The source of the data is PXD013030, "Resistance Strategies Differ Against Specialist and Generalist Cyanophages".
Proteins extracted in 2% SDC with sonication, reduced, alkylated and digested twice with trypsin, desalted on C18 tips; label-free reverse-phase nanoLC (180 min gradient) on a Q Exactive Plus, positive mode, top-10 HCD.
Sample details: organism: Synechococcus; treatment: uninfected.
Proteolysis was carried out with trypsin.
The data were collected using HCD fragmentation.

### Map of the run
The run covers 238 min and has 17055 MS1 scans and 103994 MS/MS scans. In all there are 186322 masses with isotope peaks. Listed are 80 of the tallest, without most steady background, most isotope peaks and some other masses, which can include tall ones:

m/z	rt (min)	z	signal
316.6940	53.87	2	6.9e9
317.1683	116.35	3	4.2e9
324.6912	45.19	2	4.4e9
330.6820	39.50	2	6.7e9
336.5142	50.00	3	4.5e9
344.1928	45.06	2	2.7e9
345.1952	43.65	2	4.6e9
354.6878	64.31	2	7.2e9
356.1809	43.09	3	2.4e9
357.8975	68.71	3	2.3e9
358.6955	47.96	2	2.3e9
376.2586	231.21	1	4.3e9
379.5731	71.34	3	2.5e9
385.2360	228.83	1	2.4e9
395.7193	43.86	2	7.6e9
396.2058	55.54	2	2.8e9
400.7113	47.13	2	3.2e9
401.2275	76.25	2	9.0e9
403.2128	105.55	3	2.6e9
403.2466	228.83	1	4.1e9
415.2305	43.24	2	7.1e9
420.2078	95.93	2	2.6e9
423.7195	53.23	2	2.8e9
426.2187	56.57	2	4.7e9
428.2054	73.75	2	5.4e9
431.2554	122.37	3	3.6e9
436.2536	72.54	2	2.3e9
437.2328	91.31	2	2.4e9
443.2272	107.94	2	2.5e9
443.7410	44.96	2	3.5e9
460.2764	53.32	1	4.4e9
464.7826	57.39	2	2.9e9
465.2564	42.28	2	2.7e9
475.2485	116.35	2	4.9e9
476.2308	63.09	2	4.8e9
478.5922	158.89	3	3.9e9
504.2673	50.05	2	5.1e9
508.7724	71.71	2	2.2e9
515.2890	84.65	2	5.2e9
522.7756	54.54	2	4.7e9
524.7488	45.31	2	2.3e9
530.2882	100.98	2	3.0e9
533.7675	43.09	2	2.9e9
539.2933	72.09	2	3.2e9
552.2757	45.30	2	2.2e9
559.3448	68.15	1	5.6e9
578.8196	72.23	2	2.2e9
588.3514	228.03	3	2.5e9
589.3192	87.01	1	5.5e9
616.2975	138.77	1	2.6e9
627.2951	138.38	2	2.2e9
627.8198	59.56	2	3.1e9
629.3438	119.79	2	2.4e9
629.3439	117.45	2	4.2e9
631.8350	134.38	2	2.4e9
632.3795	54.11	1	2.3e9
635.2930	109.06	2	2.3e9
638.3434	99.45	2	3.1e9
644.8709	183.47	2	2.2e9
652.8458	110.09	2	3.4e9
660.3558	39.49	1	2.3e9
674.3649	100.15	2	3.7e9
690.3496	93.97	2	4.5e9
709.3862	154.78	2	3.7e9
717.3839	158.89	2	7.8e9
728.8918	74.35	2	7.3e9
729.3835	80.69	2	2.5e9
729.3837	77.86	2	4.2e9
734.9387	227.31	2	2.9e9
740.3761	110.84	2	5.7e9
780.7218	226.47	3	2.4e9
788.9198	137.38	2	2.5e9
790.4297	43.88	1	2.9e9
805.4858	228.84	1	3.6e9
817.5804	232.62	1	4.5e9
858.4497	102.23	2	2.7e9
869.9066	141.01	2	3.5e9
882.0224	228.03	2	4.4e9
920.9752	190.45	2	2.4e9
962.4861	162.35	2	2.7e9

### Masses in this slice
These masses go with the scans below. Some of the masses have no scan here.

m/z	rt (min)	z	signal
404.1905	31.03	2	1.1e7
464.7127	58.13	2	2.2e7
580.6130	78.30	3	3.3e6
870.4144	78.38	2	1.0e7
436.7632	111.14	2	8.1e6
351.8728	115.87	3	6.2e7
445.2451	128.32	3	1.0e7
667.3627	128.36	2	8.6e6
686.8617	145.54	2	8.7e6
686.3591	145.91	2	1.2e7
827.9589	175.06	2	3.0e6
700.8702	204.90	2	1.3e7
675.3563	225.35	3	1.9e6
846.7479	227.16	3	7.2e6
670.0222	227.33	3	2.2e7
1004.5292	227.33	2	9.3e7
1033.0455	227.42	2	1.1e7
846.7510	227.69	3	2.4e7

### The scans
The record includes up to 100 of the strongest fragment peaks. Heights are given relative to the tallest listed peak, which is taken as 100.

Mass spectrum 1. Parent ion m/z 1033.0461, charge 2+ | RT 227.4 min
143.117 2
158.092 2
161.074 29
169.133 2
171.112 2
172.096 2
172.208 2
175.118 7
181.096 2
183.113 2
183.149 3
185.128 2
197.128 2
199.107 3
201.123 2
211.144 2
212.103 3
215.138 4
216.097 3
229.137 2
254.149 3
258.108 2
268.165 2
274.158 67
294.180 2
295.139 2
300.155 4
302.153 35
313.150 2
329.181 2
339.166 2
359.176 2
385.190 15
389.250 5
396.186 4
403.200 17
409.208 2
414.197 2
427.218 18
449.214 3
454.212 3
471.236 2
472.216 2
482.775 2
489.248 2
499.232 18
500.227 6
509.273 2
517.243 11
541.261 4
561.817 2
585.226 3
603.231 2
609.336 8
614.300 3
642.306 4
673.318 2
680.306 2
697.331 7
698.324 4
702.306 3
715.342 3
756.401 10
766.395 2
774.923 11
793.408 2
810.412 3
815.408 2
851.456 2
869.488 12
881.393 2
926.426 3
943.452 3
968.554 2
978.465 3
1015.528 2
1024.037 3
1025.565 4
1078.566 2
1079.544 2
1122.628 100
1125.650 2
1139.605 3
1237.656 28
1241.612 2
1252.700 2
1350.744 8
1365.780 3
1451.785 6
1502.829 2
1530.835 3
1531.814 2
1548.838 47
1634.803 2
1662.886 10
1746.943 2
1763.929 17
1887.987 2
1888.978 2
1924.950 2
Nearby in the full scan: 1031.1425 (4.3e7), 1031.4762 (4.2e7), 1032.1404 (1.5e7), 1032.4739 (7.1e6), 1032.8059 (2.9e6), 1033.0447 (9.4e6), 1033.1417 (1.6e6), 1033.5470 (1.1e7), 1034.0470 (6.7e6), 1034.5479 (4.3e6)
Matches:
1) [Carbamidomethyl]-MITNPTLDPGVIFGYLTR (confidence 65%)
2) M[Carbamidomethyl]ITNPTLDPGVIFGYLTR (confidence 10%)
The doubt is over which residue is modified.
Peak identities, assuming the first: 158.092 is y1-NH3, 161.074 is a1, 171.112 is internal-PT-CO, 175.118 is y1, 181.096 is internal-PT-H2O, 197.128 is internal-IT-H2O, 199.107 is internal-PT, 212.103 is internal-NP, 215.138 is internal-IT, 216.097 is internal-TN, 254.149 is internal-PGV, 274.158 is a2, 295.139 is internal-TNP-H2O, 302.153 is b2, 313.150 is internal-TNP, 329.181 is internal-ITN, 385.190 is b3-H2O, 389.250 is y3, 403.200 is b3, 414.197 is internal-TNPT, 427.218 is internal-PTLD, 489.248 is a4, 499.232 is b4-H2O, 517.243 is b4, 561.817 is y10++, 609.336 is y5, 614.300 is b5, 697.331 is b6-H2O, 715.342 is b6, 756.401 is y6, 774.923 is y14++, 810.412 is b7-H2O, 869.488 is y7, 926.426 is b8-NH3, 943.452 is b8, 968.554 is y8, 1024.037 is prec-H2O++, 1122.628 is y10, 1237.656 is y11, 1350.744 is y12, 1451.785 is y13, 1530.835 is y14-H2O, 1531.814 is y14-NH3, 1548.838 is y14, 1662.886 is y15, 1763.929 is y16

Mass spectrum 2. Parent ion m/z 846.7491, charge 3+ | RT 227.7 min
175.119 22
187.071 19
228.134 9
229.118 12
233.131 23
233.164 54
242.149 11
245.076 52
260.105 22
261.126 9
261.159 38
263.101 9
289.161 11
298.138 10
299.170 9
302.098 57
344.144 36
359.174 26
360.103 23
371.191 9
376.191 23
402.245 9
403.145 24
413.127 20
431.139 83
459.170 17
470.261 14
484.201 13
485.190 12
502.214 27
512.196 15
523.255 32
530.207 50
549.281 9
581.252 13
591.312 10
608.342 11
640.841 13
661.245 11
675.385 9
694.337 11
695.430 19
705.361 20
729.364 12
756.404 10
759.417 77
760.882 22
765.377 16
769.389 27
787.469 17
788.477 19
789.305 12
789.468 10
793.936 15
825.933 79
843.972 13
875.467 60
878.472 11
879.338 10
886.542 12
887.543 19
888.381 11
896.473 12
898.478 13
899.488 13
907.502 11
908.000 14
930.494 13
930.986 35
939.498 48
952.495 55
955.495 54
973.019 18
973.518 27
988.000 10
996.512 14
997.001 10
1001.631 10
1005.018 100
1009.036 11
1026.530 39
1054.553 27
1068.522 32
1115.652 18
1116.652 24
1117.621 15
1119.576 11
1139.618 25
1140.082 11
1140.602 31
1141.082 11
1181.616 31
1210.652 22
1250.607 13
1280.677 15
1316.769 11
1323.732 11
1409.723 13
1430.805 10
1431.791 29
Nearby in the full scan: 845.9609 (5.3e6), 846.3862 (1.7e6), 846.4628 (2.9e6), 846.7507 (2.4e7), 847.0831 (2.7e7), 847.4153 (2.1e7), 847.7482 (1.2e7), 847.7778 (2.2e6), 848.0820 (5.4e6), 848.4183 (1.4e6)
Matches:
1) ADDEVMQVLQEVIDGHPIM[Oxidation]LNR (confidence 99%)
Peak identities: 175.119 is y1, 187.071 is b2, 228.134 is internal-QV, 229.118 is internal-EV, 233.131 is internal-IM[Oxidation]-CO, 242.149 is internal-LQ, 245.076 is internal-DE, 260.105 is internal-MQ, 261.126 is internal-IM[Oxidation], 289.161 is y2, 302.098 is b3, 344.144 is internal-DEV, 359.174 is internal-VMQ, 360.103 is internal-DDE, 371.191 is internal-LQE, 402.245 is y3, 403.145 is a4, 413.127 is b4-H2O, 431.139 is b4, 459.170 is internal-DDEV, 470.261 is internal-VLQE, 502.214 is a5, 512.196 is b5-H2O, 530.207 is b5, 549.281 is y4, 591.312 is y10++, 640.841 is y11++, 661.245 is b6, 705.361 is y12++, 759.417 is y6, 760.882 is y13-NH3++, 769.389 is y13++, 789.305 is b7, 793.936 is y14-CH4SO++, 825.933 is y14++, 875.467 is y15++, 888.381 is b8, 896.473 is y7, 907.502 is y16-CH4SO++, 908.000 is y16-CH4SO++ iso1, 930.494 is y16-H2O++, 930.986 is y16-NH3++, 939.498 is y16++, 973.019 is y17-CH4SO++, 973.518 is y17-CH4SO++ iso1, 996.512 is y17-NH3++, 1005.018 is y17++, 1054.553 is y18++, 1068.522 is y9, 1181.616 is y10, 1280.677 is y11, 1409.723 is y12

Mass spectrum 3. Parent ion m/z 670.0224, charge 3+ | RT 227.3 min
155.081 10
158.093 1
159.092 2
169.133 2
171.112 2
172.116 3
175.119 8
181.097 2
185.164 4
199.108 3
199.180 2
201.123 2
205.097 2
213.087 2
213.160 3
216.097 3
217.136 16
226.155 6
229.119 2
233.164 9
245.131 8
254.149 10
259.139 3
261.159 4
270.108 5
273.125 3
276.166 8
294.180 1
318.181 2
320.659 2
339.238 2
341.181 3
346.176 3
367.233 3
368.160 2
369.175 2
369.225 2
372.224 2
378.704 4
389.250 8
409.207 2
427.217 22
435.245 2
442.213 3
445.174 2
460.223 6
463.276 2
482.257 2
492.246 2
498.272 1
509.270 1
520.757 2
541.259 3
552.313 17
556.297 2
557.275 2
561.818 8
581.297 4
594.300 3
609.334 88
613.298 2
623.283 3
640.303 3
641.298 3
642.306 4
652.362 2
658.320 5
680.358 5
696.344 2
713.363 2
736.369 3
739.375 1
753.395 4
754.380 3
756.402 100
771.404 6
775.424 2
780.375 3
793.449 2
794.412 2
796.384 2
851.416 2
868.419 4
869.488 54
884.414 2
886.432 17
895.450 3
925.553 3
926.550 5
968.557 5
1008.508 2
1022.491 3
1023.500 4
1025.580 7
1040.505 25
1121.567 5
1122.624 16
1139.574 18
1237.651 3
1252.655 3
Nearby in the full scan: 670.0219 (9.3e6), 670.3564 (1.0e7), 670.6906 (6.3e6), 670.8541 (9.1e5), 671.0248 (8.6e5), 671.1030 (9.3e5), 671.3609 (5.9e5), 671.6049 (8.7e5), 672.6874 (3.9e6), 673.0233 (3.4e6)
Matches:
1) MITNPTLDPGVIFGYLTR (confidence 99%)
Peak identities: 155.081 is internal-PG, 158.093 is y1-NH3, 171.112 is internal-PT-CO, 175.119 is y1, 181.097 is internal-PT-H2O, 185.164 is internal-VI-CO, 199.108 is internal-PT, 201.123 is internal-LD-CO, 205.097 is internal-FG, 213.087 is internal-DP, 213.160 is internal-VI, 216.097 is internal-TN, 217.136 is a2, 229.119 is internal-LD, 233.164 is internal-IF-CO, 245.131 is b2, 254.149 is internal-PGV, 259.139 is y2-NH3, 261.159 is internal-IF, 270.108 is internal-DPG, 276.166 is y2, 318.181 is a3, 346.176 is b3, 367.233 is internal-PGVI, 368.160 is internal-FGY, 369.175 is internal-DPGV, 372.224 is y3-NH3, 378.704 is y6++, 389.250 is y3, 427.217 is internal-PTLD, 435.245 is y7++, 442.213 is b4-H2O, 460.223 is b4, 552.313 is y4, 557.275 is b5, 561.818 is y10++, 609.334 is y5, 641.298 is b6-NH3, 658.320 is b6, 739.375 is y6-NH3, 753.395 is b7-H2O, 754.380 is b7-NH3, 756.402 is y6, 771.404 is b7, 868.419 is b8-H2O, 869.488 is y7, 886.432 is b8, 968.557 is y8, 1022.491 is b10-H2O, 1025.580 is y9, 1040.505 is b10, 1121.567 is b11-H2O, 1122.624 is y10, 1139.574 is b11, 1237.651 is y11, 1252.655 is b12

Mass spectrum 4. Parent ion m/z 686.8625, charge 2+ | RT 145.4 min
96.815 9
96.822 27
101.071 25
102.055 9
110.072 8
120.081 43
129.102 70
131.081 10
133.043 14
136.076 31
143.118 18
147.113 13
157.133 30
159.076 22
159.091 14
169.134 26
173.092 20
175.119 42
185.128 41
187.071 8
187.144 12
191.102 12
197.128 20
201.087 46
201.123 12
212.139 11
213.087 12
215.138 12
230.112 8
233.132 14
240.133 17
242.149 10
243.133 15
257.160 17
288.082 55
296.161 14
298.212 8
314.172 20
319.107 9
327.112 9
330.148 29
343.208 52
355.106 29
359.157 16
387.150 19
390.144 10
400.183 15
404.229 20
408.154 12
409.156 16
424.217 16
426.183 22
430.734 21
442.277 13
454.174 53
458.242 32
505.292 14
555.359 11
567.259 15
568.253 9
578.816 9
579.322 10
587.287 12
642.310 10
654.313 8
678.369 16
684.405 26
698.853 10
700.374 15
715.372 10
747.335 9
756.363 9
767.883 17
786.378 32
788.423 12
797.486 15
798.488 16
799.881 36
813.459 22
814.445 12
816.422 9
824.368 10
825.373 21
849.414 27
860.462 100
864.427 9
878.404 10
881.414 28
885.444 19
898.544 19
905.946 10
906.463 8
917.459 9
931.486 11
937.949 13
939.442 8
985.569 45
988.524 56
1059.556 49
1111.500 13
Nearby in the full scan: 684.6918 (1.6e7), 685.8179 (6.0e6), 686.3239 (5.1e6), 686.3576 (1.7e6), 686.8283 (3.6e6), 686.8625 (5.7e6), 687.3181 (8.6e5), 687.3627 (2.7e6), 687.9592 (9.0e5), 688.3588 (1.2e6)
Matches:
1) N[Deamidated]GDVSTLELVPAR selected as M+1 (confidence 90%)
Peak identities: 102.055 is Imm-E, 175.119 is y1, 288.082 is b3, 343.208 is y3, 359.157 is a4, 387.150 is b4, 442.277 is y4, 555.359 is y5, 684.405 is y6, 797.486 is y7, 798.488 is y7 iso1, 898.544 is y8, 985.569 is y9

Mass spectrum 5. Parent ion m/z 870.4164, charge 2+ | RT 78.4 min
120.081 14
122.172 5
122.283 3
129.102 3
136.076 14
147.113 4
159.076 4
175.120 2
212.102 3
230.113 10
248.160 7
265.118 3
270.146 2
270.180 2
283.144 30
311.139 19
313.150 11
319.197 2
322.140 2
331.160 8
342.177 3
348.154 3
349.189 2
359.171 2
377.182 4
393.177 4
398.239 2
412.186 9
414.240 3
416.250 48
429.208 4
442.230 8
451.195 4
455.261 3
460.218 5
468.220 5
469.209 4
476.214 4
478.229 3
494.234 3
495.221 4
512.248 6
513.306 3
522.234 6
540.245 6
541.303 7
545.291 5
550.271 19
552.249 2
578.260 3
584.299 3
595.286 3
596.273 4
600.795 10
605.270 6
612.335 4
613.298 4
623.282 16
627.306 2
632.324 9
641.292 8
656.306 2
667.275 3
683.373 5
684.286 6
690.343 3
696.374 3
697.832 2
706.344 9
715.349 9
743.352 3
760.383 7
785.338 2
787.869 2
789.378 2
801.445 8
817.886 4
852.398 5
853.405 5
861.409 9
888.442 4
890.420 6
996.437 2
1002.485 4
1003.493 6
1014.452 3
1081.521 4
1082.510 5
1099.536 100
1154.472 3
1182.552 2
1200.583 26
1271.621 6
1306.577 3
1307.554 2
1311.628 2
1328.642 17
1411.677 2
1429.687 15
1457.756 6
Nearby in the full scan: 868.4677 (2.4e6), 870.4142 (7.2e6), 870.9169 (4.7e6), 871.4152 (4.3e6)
Matches:
1) FYTGATPNQQSEPATK (confidence 99%)
Peak identities: 120.081 is Imm-F, 129.102 is y1-H2O, 136.076 is Imm-Y, 147.113 is y1, 159.076 is internal-TG, 212.102 is internal-PN, 230.113 is internal-TGA, 248.160 is y2, 265.118 is internal-YT, 270.146 is internal-ATP, 283.144 is a2, 311.139 is b2, 313.150 is internal-TPN, 319.197 is y3, 322.140 is internal-YTG, 331.160 is internal-TGAT, 393.177 is internal-YTGA, 398.239 is y4-H2O, 412.186 is b3, 416.250 is y4, 451.195 is b4-H2O, 468.220 is internal-PNQQ, 469.209 is b4, 512.248 is a5, 522.234 is b5-H2O, 540.245 is b5, 545.291 is y5, 550.271 is y10++, 600.795 is y11++, 613.298 is a6, 623.282 is b6-H2O, 627.306 is y12-H2O++, 632.324 is y6, 641.292 is b6, 656.306 is y13-NH3++, 706.344 is y14-H2O++, 715.349 is y14++, 743.352 is y7-NH3, 760.383 is y7, 787.869 is y15-H2O++, 861.409 is prec-H2O++, 888.442 is y8, 1002.485 is y9, 1081.521 is y10-H2O, 1082.510 is y10-NH3, 1099.536 is y10, 1200.583 is y11, 1271.621 is y12, 1306.577 is b12-H2O, 1307.554 is b12-NH3, 1328.642 is y13, 1411.677 is y14-H2O, 1429.687 is y14

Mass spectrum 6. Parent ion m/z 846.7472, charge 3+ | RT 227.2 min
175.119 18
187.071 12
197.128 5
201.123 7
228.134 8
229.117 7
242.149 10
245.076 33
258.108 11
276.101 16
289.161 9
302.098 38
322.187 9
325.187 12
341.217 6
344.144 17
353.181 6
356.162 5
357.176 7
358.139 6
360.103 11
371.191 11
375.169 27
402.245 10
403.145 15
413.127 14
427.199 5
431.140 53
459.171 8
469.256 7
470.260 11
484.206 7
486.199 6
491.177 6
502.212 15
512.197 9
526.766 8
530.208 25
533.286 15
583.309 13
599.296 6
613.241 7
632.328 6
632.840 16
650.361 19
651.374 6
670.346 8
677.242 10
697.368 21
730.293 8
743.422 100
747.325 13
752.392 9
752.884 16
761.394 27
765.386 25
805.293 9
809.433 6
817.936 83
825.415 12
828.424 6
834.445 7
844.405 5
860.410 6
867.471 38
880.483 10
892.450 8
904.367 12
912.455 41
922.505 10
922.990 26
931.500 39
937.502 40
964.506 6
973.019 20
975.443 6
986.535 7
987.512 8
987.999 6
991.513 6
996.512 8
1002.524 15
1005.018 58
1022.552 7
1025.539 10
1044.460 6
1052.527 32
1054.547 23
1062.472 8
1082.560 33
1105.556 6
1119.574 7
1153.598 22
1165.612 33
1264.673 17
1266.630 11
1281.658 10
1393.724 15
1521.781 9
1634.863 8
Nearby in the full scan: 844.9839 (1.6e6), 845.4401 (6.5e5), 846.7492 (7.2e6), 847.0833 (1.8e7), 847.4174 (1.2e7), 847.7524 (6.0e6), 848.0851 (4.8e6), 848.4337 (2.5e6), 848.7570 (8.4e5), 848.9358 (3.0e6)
The same precursor as scan 2. A modification may sit on another residue here, which would move the fragments between the two sites. The peaks in common include scan 2's b3, b4, b5, y1, y2, y3, y17++ and y18++.
Matches:
1) ADDEVM[Oxidation]QVLQEVIDGHPIMLNR (confidence 99%)
Peak identities: 175.119 is y1, 187.071 is b2, 201.123 is internal-EV-CO, 228.134 is internal-QV, 229.117 is internal-EV, 242.149 is internal-LQ, 245.076 is internal-DE, 258.108 is internal-QE, 276.101 is internal-M[Oxidation]Q, 289.161 is y2, 302.098 is b3, 341.217 is internal-QVL, 344.144 is internal-DEV, 353.181 is internal-LQE-H2O, 357.176 is internal-QEV, 360.103 is internal-DDE, 371.191 is internal-LQE, 375.169 is internal-VM[Oxidation]Q, 402.245 is y3, 403.145 is a4, 413.127 is b4-H2O, 431.140 is b4, 459.171 is internal-DDEV, 469.256 is y8++, 470.260 is internal-VLQE, 491.177 is internal-DEVM[Oxidation], 502.212 is a5, 512.197 is b5-H2O, 526.766 is y9++, 530.208 is b5, 533.286 is y4, 583.309 is y10++, 613.241 is b6-CH4SO, 632.840 is y11++, 677.242 is b6, 697.368 is y12++, 743.422 is y6, 752.392 is y13-H2O++, 752.884 is y13-NH3++, 761.394 is y13++, 817.936 is y14++, 825.415 is prec-CH4SO+++, 867.471 is y15++, 880.483 is y7, 904.367 is b8, 922.990 is y16-NH3++, 931.500 is y16++, 937.502 is y8, 973.019 is y17-CH4SO++, 996.512 is y17-NH3++, 1005.018 is y17++, 1022.552 is y18-CH4SO++, 1052.527 is y9, 1054.547 is y18++, 1165.612 is y10, 1264.673 is y11, 1393.724 is y12, 1521.781 is y13, 1634.863 is y14

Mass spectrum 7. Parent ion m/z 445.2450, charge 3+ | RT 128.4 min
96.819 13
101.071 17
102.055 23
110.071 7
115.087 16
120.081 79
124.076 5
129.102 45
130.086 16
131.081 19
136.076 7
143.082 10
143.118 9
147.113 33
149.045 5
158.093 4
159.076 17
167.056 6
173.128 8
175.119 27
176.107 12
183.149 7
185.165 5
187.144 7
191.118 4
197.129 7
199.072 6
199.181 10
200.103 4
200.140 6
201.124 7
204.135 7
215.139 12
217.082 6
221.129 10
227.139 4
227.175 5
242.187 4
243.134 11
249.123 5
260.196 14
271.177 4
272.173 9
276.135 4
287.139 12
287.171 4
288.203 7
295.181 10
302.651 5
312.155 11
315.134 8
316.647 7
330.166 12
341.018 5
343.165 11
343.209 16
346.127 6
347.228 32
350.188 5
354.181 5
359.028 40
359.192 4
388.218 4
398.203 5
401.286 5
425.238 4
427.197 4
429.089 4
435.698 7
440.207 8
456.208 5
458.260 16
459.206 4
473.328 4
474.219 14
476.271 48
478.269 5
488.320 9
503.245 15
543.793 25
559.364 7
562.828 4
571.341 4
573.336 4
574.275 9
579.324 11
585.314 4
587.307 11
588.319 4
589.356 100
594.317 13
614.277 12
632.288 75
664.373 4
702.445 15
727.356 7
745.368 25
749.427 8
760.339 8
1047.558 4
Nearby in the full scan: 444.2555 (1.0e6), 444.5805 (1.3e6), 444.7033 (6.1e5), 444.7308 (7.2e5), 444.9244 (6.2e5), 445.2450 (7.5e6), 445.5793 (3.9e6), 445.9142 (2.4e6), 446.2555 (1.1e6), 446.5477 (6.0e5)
Matches:
1) SAKTDEILESLK (confidence 99%)
Peak identities: 102.055 is Imm-E, 129.102 is y1-H2O, 130.086 is y1-NH3, 131.081 is a2, 147.113 is y1, 159.076 is b2, 173.128 is internal-SL-CO, 199.072 is internal-TD-H2O, 199.181 is internal-IL-CO, 200.140 is internal-AK, 201.124 is internal-SL, 215.139 is internal-EI-CO, 217.082 is internal-TD, 227.175 is internal-IL, 242.187 is y2-H2O, 243.134 is internal-EI, 260.196 is y2, 287.171 is b3, 295.181 is y5++, 312.155 is internal-LES-H2O, 316.647 is b6++, 330.166 is internal-LES, 343.209 is y6-NH3++, 346.127 is internal-TDE, 347.228 is y3, 388.218 is b4, 458.260 is y4-H2O, 459.206 is internal-TDEI, 474.219 is internal-KTDE, 476.271 is y4, 503.245 is b5, 571.341 is y5-H2O, 579.324 is y10-H2O++, 589.356 is y5, 594.317 is b11++, 614.277 is b6-H2O, 632.288 is b6, 702.445 is y6, 727.356 is b7-H2O, 745.368 is b7, 1047.558 is y9

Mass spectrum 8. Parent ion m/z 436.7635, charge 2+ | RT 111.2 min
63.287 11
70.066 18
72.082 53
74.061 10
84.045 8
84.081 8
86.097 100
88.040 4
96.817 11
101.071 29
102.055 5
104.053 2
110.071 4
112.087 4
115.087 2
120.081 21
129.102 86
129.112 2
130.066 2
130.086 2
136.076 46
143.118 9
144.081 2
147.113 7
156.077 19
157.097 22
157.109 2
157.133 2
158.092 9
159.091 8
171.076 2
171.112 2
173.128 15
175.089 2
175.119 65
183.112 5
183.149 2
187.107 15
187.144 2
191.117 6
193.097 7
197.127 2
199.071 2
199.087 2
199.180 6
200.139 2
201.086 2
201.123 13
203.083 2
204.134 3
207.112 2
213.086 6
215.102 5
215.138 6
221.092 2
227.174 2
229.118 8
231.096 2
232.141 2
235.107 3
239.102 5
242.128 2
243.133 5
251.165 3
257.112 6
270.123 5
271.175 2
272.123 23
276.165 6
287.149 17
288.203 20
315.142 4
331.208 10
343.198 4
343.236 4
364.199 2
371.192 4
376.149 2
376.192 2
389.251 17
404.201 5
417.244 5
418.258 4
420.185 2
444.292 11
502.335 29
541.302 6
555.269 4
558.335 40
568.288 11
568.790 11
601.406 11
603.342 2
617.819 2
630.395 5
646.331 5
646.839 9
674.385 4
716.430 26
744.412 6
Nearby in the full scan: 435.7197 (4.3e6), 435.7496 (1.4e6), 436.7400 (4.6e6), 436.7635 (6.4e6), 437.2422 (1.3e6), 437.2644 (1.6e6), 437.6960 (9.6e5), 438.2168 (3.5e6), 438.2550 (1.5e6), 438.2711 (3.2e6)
Matches:
1) GVDVLLTR (confidence 99%)
Peak identities: 72.082 is Imm-V, 74.061 is Imm-T, 86.097 is Imm-L/I, 88.040 is Imm-D, 112.087 is Imm-R-NH3, 129.102 is a2, 129.112 is Imm-R, 157.097 is b2, 157.109 is y1-H2O, 158.092 is y1-NH3, 175.119 is y1, 187.107 is internal-VD-CO, 187.144 is internal-LT-CO, 197.127 is internal-LT-H2O, 199.180 is internal-LL-CO, 215.102 is internal-VD, 215.138 is internal-LT, 227.174 is internal-LL, 272.123 is b3, 276.165 is y2, 343.198 is a4, 371.192 is b4, 389.251 is y3, 502.335 is y4, 601.406 is y5, 716.430 is y6

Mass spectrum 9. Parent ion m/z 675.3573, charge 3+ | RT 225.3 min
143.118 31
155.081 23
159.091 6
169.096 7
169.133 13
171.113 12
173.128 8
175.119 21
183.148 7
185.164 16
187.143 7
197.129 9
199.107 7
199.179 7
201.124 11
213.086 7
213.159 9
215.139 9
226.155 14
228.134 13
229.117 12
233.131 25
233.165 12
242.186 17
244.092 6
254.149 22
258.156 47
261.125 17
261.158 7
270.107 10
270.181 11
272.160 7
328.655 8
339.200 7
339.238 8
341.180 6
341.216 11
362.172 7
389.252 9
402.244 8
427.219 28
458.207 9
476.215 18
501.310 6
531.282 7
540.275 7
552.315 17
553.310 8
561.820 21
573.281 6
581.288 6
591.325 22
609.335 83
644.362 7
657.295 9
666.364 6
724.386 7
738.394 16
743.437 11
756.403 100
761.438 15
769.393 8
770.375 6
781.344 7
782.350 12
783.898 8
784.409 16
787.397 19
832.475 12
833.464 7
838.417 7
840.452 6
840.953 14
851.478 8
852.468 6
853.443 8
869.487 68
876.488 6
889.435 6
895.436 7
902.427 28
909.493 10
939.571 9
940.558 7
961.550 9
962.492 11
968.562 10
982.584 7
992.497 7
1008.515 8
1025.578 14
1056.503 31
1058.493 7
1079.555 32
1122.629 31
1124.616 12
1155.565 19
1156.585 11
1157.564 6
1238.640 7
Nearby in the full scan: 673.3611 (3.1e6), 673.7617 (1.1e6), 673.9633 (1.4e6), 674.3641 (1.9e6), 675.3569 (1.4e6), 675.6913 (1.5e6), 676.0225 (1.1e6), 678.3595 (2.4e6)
Compared with scan 3, the neutral mass is about 16.00 Da heavier. Shared peaks include that scan's y4, y5, y6, y7, y8, y9, y10 and y10++. Moved by the same mass: scan 3's b3 to 362.172, b4 to 476.215, b7 to 787.397, b8 to 902.427, b10 to 1056.503.
Matches:
1) M[Oxidation]ITNPTLDPGVIFGYLTR (confidence 99%)
Peak identities: 155.081 is internal-PG, 171.113 is internal-PT-CO, 175.119 is y1, 185.164 is internal-VI-CO, 187.143 is internal-IT-CO, 197.129 is b2-CH4SO, 199.107 is internal-PT, 201.124 is internal-LD-CO, 213.086 is internal-DP, 213.159 is internal-VI, 215.139 is internal-IT, 229.117 is internal-LD, 233.131 is a2, 233.165 is internal-IF-CO, 254.149 is internal-PGV, 258.156 is y2-H2O, 261.125 is b2, 261.158 is internal-IF, 270.107 is internal-DPG, 270.181 is internal-GVI, 362.172 is b3, 389.252 is y3, 427.219 is internal-PTLD, 458.207 is b4-H2O, 476.215 is b4, 552.315 is y4, 553.310 is y10-NH3++, 561.820 is y10++, 591.325 is y5-H2O, 609.335 is y5, 657.295 is b6-NH3, 738.394 is y6-H2O, 756.403 is y6, 769.393 is b7-H2O, 770.375 is b7-NH3, 787.397 is b7, 851.478 is y7-H2O, 852.468 is y7-NH3, 869.487 is y7, 902.427 is b8, 968.562 is y8, 1025.578 is y9, 1056.503 is b10, 1122.629 is y10, 1155.565 is b11

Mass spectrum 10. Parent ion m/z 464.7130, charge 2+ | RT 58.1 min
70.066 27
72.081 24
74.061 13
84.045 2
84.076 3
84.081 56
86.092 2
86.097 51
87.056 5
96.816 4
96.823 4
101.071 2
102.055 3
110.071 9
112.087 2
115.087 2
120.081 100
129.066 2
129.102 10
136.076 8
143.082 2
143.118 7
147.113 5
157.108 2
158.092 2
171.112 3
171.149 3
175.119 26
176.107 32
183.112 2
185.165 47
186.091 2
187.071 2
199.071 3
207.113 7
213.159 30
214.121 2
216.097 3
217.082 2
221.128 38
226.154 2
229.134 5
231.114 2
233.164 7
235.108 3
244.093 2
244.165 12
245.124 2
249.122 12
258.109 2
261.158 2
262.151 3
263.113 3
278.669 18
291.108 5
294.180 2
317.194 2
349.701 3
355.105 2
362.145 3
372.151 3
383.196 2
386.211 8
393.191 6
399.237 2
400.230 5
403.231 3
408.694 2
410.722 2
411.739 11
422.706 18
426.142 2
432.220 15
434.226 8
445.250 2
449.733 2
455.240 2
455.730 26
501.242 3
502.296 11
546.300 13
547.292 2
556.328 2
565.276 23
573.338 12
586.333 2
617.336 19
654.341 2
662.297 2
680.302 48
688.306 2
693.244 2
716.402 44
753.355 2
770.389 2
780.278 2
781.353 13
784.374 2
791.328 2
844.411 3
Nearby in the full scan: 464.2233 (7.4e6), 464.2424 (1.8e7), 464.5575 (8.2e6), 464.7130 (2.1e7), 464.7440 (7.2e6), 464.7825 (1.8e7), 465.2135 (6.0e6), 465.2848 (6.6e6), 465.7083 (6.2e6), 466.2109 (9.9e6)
Matches:
1) FTDTAMSR (confidence 99%)
Peak identities: 74.061 is Imm-T, 112.087 is Imm-R-NH3, 120.081 is Imm-F, 157.108 is y1-H2O, 158.092 is y1-NH3, 175.119 is y1, 221.128 is a2, 231.114 is b2-H2O, 245.124 is y2-NH3, 249.122 is b2, 262.151 is y2, 393.191 is y3, 565.276 is y5, 662.297 is y6-H2O, 680.302 is y6, 781.353 is y7
Another precursor seems to contribute: IVVATQAAR, charge 2, m/z 464.78; its peaks: 213.159 is b2, 317.194 is y3, 445.250 is y4, 546.300 is y5, 617.336 is y6, 716.402 is y7

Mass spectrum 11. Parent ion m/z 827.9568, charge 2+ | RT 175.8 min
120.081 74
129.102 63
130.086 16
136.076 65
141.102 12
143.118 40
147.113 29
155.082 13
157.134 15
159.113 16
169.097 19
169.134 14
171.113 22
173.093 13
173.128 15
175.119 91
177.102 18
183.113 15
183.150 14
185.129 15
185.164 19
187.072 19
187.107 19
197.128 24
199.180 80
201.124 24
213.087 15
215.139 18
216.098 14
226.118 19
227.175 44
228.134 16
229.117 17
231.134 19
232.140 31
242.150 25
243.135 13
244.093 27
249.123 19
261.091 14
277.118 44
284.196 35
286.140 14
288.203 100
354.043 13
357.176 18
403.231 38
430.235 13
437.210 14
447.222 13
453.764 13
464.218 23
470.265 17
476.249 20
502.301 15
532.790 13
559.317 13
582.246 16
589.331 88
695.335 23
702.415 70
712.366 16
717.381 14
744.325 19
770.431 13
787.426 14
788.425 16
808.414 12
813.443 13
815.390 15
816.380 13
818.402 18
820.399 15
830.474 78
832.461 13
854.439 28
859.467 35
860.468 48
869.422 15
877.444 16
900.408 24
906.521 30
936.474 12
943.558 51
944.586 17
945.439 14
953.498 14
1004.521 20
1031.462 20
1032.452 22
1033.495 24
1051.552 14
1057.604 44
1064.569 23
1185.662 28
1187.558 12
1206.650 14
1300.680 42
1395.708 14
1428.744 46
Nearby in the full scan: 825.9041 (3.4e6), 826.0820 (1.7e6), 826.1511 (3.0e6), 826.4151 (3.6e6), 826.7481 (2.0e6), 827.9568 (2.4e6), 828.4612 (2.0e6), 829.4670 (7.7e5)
Matches:
1) LLGADQNLQLSVDLR (confidence 99%)
Peak identities: 175.119 is y1, 199.180 is a2, 227.175 is b2, 242.150 is internal-LGA, 244.093 is internal-GAD, 284.196 is b3, 288.203 is y2, 357.176 is internal-LGAD, 403.231 is y3, 470.265 is b5, 502.301 is y4, 589.331 is y5, 695.335 is b7-NH3, 702.415 is y6, 712.366 is b7, 808.414 is b8-NH3, 813.443 is y7-NH3, 830.474 is y7, 936.474 is b9-NH3, 943.558 is y8, 953.498 is b9, 1057.604 is y9, 1185.662 is y10, 1300.680 is y11, 1428.744 is y13

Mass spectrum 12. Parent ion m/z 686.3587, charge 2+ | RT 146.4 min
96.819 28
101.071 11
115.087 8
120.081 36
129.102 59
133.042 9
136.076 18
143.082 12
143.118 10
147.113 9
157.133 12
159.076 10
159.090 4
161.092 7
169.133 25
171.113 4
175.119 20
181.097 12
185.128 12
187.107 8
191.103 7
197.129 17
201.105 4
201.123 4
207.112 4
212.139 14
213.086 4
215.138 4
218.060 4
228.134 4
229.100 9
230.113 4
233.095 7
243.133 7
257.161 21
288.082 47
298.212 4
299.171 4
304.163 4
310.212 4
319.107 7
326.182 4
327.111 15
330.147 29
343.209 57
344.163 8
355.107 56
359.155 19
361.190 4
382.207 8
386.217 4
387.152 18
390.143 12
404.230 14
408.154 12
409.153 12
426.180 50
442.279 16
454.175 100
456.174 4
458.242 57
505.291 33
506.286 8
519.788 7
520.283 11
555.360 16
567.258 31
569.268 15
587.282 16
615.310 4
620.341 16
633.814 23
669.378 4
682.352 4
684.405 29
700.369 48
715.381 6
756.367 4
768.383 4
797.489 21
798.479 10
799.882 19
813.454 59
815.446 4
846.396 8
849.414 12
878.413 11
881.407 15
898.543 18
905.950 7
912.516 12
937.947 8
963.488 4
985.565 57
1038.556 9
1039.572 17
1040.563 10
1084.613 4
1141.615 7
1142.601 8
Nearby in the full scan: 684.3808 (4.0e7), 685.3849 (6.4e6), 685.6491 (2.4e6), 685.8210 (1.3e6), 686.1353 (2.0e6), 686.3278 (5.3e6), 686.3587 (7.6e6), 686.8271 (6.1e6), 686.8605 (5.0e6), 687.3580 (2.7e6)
Matches:
1) N[Deamidated]GDVSTLELVPAR (confidence 98%)
Peak identities: 175.119 is y1, 288.082 is b3, 310.212 is internal-LVP, 326.182 is y3-NH3, 343.209 is y3, 359.155 is a4, 387.152 is b4, 442.279 is y4, 456.174 is b5-H2O, 555.360 is y5, 684.405 is y6, 797.489 is y7, 898.543 is y8, 985.565 is y9

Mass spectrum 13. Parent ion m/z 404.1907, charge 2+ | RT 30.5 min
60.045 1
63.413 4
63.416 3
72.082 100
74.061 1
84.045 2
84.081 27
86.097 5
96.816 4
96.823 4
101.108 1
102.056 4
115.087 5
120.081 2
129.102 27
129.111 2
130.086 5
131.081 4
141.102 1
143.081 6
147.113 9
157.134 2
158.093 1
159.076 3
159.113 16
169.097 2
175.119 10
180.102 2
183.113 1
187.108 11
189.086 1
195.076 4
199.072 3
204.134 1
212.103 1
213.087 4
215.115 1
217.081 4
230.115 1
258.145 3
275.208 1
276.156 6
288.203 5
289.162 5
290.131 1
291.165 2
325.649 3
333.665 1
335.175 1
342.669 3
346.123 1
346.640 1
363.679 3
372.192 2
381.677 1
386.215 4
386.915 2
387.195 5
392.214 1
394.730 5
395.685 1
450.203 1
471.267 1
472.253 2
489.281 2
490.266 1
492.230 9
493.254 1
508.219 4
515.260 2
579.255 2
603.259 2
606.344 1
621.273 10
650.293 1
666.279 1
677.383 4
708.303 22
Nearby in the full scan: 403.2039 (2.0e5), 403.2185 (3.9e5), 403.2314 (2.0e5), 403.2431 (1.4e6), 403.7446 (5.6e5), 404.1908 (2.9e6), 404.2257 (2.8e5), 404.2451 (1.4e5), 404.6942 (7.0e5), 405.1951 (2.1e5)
Matches:
1) VSESEEK (confidence 99%)
Peak identities: 60.045 is Imm-S, 72.082 is Imm-V, 84.045 is Imm-E-H2O, 84.081 is Imm-K-NH3, 101.108 is Imm-K, 102.056 is Imm-E, 129.102 is y1-H2O, 130.086 is y1-NH3, 147.113 is y1, 159.113 is a2, 169.097 is b2-H2O, 187.108 is b2, 189.086 is internal-SE-CO, 199.072 is internal-SE-H2O, 217.081 is internal-SE, 258.145 is y2-H2O, 276.156 is y2, 346.123 is internal-ESE, 492.230 is y4, 603.259 is y5-H2O, 621.273 is y5, 708.303 is y6

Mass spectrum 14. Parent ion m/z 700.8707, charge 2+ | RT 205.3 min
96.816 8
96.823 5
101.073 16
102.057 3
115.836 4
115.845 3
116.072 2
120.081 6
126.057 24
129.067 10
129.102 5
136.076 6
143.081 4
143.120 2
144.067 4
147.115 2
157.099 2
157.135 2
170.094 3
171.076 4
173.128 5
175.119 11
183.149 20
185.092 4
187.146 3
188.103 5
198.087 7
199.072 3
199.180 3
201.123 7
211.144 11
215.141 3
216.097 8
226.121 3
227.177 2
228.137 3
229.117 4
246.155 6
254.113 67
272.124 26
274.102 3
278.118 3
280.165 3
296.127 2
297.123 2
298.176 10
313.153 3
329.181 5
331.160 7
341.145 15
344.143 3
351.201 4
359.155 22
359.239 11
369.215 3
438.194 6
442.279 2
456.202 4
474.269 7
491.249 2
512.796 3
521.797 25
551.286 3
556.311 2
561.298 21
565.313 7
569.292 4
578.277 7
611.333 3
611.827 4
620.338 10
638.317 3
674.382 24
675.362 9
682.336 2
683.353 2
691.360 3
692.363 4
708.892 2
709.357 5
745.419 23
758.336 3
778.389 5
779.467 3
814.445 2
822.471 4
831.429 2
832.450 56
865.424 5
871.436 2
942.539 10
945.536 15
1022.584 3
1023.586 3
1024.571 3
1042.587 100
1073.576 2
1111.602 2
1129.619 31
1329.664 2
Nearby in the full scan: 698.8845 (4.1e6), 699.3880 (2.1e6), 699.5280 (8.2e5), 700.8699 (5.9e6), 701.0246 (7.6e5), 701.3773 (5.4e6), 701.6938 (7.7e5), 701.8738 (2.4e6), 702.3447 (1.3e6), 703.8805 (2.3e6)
Matches:
1) [Acetyl]-TQSPISALSDLAR (confidence 99%)
Peak identities: 116.072 is a1, 144.067 is b1, 157.099 is internal-SP-CO, 173.128 is internal-IS-CO, 175.119 is y1, 183.149 is internal-PI-CO, 185.092 is internal-SP, 188.103 is internal-QS-CO, 198.087 is internal-QS-H2O, 201.123 is internal-IS, 211.144 is internal-PI, 216.097 is internal-QS, 229.117 is internal-DL, 246.155 is y2, 254.113 is b2-H2O, 272.124 is b2, 280.165 is internal-SPI-H2O, 298.176 is internal-SPI, 329.181 is y6-NH3++, 331.160 is a3, 341.145 is b3-H2O, 359.155 is b3, 359.239 is y3, 369.215 is internal-PISA, 438.194 is b4-H2O, 474.269 is y4, 512.796 is y10-H2O++, 521.797 is y10++, 551.286 is b5-H2O, 556.311 is y11-H2O++, 561.298 is y5, 565.313 is y11++, 569.292 is b5, 620.338 is y12-H2O++, 638.317 is b6-H2O, 674.382 is y6, 692.363 is prec-NH3++, 709.357 is b7-H2O, 745.419 is y7, 814.445 is y8-H2O, 832.450 is y8, 945.536 is y9, 1024.571 is y10-H2O, 1042.587 is y10, 1111.602 is y11-H2O, 1129.619 is y11

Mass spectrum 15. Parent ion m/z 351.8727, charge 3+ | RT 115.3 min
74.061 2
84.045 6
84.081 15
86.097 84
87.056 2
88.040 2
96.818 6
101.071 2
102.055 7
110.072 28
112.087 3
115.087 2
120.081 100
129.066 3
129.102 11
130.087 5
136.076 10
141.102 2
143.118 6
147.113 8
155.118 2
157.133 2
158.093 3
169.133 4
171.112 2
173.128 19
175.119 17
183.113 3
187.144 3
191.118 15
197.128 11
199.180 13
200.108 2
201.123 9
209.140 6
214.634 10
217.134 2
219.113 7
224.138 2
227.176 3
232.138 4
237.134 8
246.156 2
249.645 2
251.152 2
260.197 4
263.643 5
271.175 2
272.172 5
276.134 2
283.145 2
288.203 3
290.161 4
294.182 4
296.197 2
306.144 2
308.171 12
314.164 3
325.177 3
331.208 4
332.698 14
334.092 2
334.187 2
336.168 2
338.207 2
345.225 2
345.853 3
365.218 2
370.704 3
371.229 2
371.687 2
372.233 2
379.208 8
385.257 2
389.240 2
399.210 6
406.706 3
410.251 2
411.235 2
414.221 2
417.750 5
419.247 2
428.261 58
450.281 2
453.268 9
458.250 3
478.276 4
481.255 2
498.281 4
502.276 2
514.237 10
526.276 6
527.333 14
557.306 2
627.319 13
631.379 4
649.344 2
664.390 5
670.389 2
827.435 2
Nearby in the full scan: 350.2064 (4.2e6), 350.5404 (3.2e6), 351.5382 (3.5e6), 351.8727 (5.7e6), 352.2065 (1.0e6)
Matches:
1) LLSLLDSHR (confidence 99%)
Peak identities: 86.097 is Imm-L/I, 88.040 is Imm-D, 110.072 is Imm-H, 112.087 is Imm-R-NH3, 158.093 is y1-NH3, 175.119 is y1, 199.180 is a2, 200.108 is y3++, 227.176 is b2, 296.197 is b3-H2O, 314.164 is y5++, 370.704 is y6++, 399.210 is y3, 414.221 is y7++, 514.237 is y4, 627.319 is y5, 827.435 is y7

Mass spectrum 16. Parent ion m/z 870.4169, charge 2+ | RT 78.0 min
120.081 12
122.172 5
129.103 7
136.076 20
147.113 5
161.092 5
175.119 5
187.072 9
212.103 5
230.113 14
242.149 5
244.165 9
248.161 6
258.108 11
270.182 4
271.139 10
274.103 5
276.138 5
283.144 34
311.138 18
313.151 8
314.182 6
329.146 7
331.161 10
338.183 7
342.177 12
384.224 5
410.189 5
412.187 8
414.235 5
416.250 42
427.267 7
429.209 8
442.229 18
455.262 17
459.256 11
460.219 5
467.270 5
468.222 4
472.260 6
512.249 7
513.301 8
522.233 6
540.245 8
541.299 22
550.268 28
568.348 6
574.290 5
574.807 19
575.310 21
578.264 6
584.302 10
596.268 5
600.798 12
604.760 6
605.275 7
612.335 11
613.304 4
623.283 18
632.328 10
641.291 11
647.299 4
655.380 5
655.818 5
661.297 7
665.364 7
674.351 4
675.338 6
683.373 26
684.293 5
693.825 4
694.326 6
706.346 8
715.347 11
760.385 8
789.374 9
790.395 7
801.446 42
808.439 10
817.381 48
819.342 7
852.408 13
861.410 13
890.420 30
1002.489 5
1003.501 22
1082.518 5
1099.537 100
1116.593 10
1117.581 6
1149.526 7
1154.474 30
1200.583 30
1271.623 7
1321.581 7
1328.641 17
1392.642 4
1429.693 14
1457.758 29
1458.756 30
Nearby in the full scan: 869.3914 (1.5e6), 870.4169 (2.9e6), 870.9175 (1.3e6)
Same precursor as scan 5 and at about the same time. Recurring here: that scan's y10, y10++, y11, y11++, y12, y13, y14 and y14++.
Matches:
1) FYTGATPNQQSEPATK (confidence 99%)
Peak identities: 120.081 is Imm-F, 129.103 is y1-H2O, 136.076 is Imm-Y, 147.113 is y1, 212.103 is internal-TGA-H2O, 230.113 is internal-TGA, 248.161 is y2, 283.144 is a2, 311.138 is b2, 313.151 is internal-TPN, 331.161 is internal-TGAT, 412.187 is b3, 416.250 is y4, 468.222 is internal-PNQQ, 512.249 is a5, 522.233 is b5-H2O, 540.245 is b5, 550.268 is y10++, 600.798 is y11++, 623.283 is b6-H2O, 632.328 is y6, 641.291 is b6, 655.818 is y13-H2O++, 684.293 is internal-PNQQSE, 706.346 is y14-H2O++, 715.347 is y14++, 760.385 is y7, 861.410 is prec-H2O++, 1002.489 is y9, 1082.518 is y10-NH3, 1099.537 is y10, 1200.583 is y11, 1271.623 is y12, 1328.641 is y13, 1429.693 is y14

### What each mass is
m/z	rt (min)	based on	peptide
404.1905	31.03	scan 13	VSESEEK
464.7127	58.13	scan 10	FTDTAMSR
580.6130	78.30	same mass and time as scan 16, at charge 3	FYTGATPNQQSEPATK
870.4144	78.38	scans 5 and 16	FYTGATPNQQSEPATK
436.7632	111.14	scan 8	GVDVLLTR
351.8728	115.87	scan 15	LLSLLDSHR
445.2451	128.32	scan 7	SAKTDEILESLK
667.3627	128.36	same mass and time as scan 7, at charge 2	SAKTDEILESLK
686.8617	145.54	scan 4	N[Deamidated]GDVSTLELVPAR selected as M+1
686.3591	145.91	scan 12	N[Deamidated]GDVSTLELVPAR
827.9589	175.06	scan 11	LLGADQNLQLSVDLR
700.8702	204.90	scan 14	[Acetyl]-TQSPISALSDLAR
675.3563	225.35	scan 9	M[Oxidation]ITNPTLDPGVIFGYLTR
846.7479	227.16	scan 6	ADDEVM[Oxidation]QVLQEVIDGHPIMLNR
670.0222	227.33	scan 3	MITNPTLDPGVIFGYLTR
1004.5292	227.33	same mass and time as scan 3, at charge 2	MITNPTLDPGVIFGYLTR
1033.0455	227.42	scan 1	[Carbamidomethyl]-MITNPTLDPGVIFGYLTR (uncertain)
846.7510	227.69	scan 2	ADDEVMQVLQEVIDGHPIM[Oxidation]LNR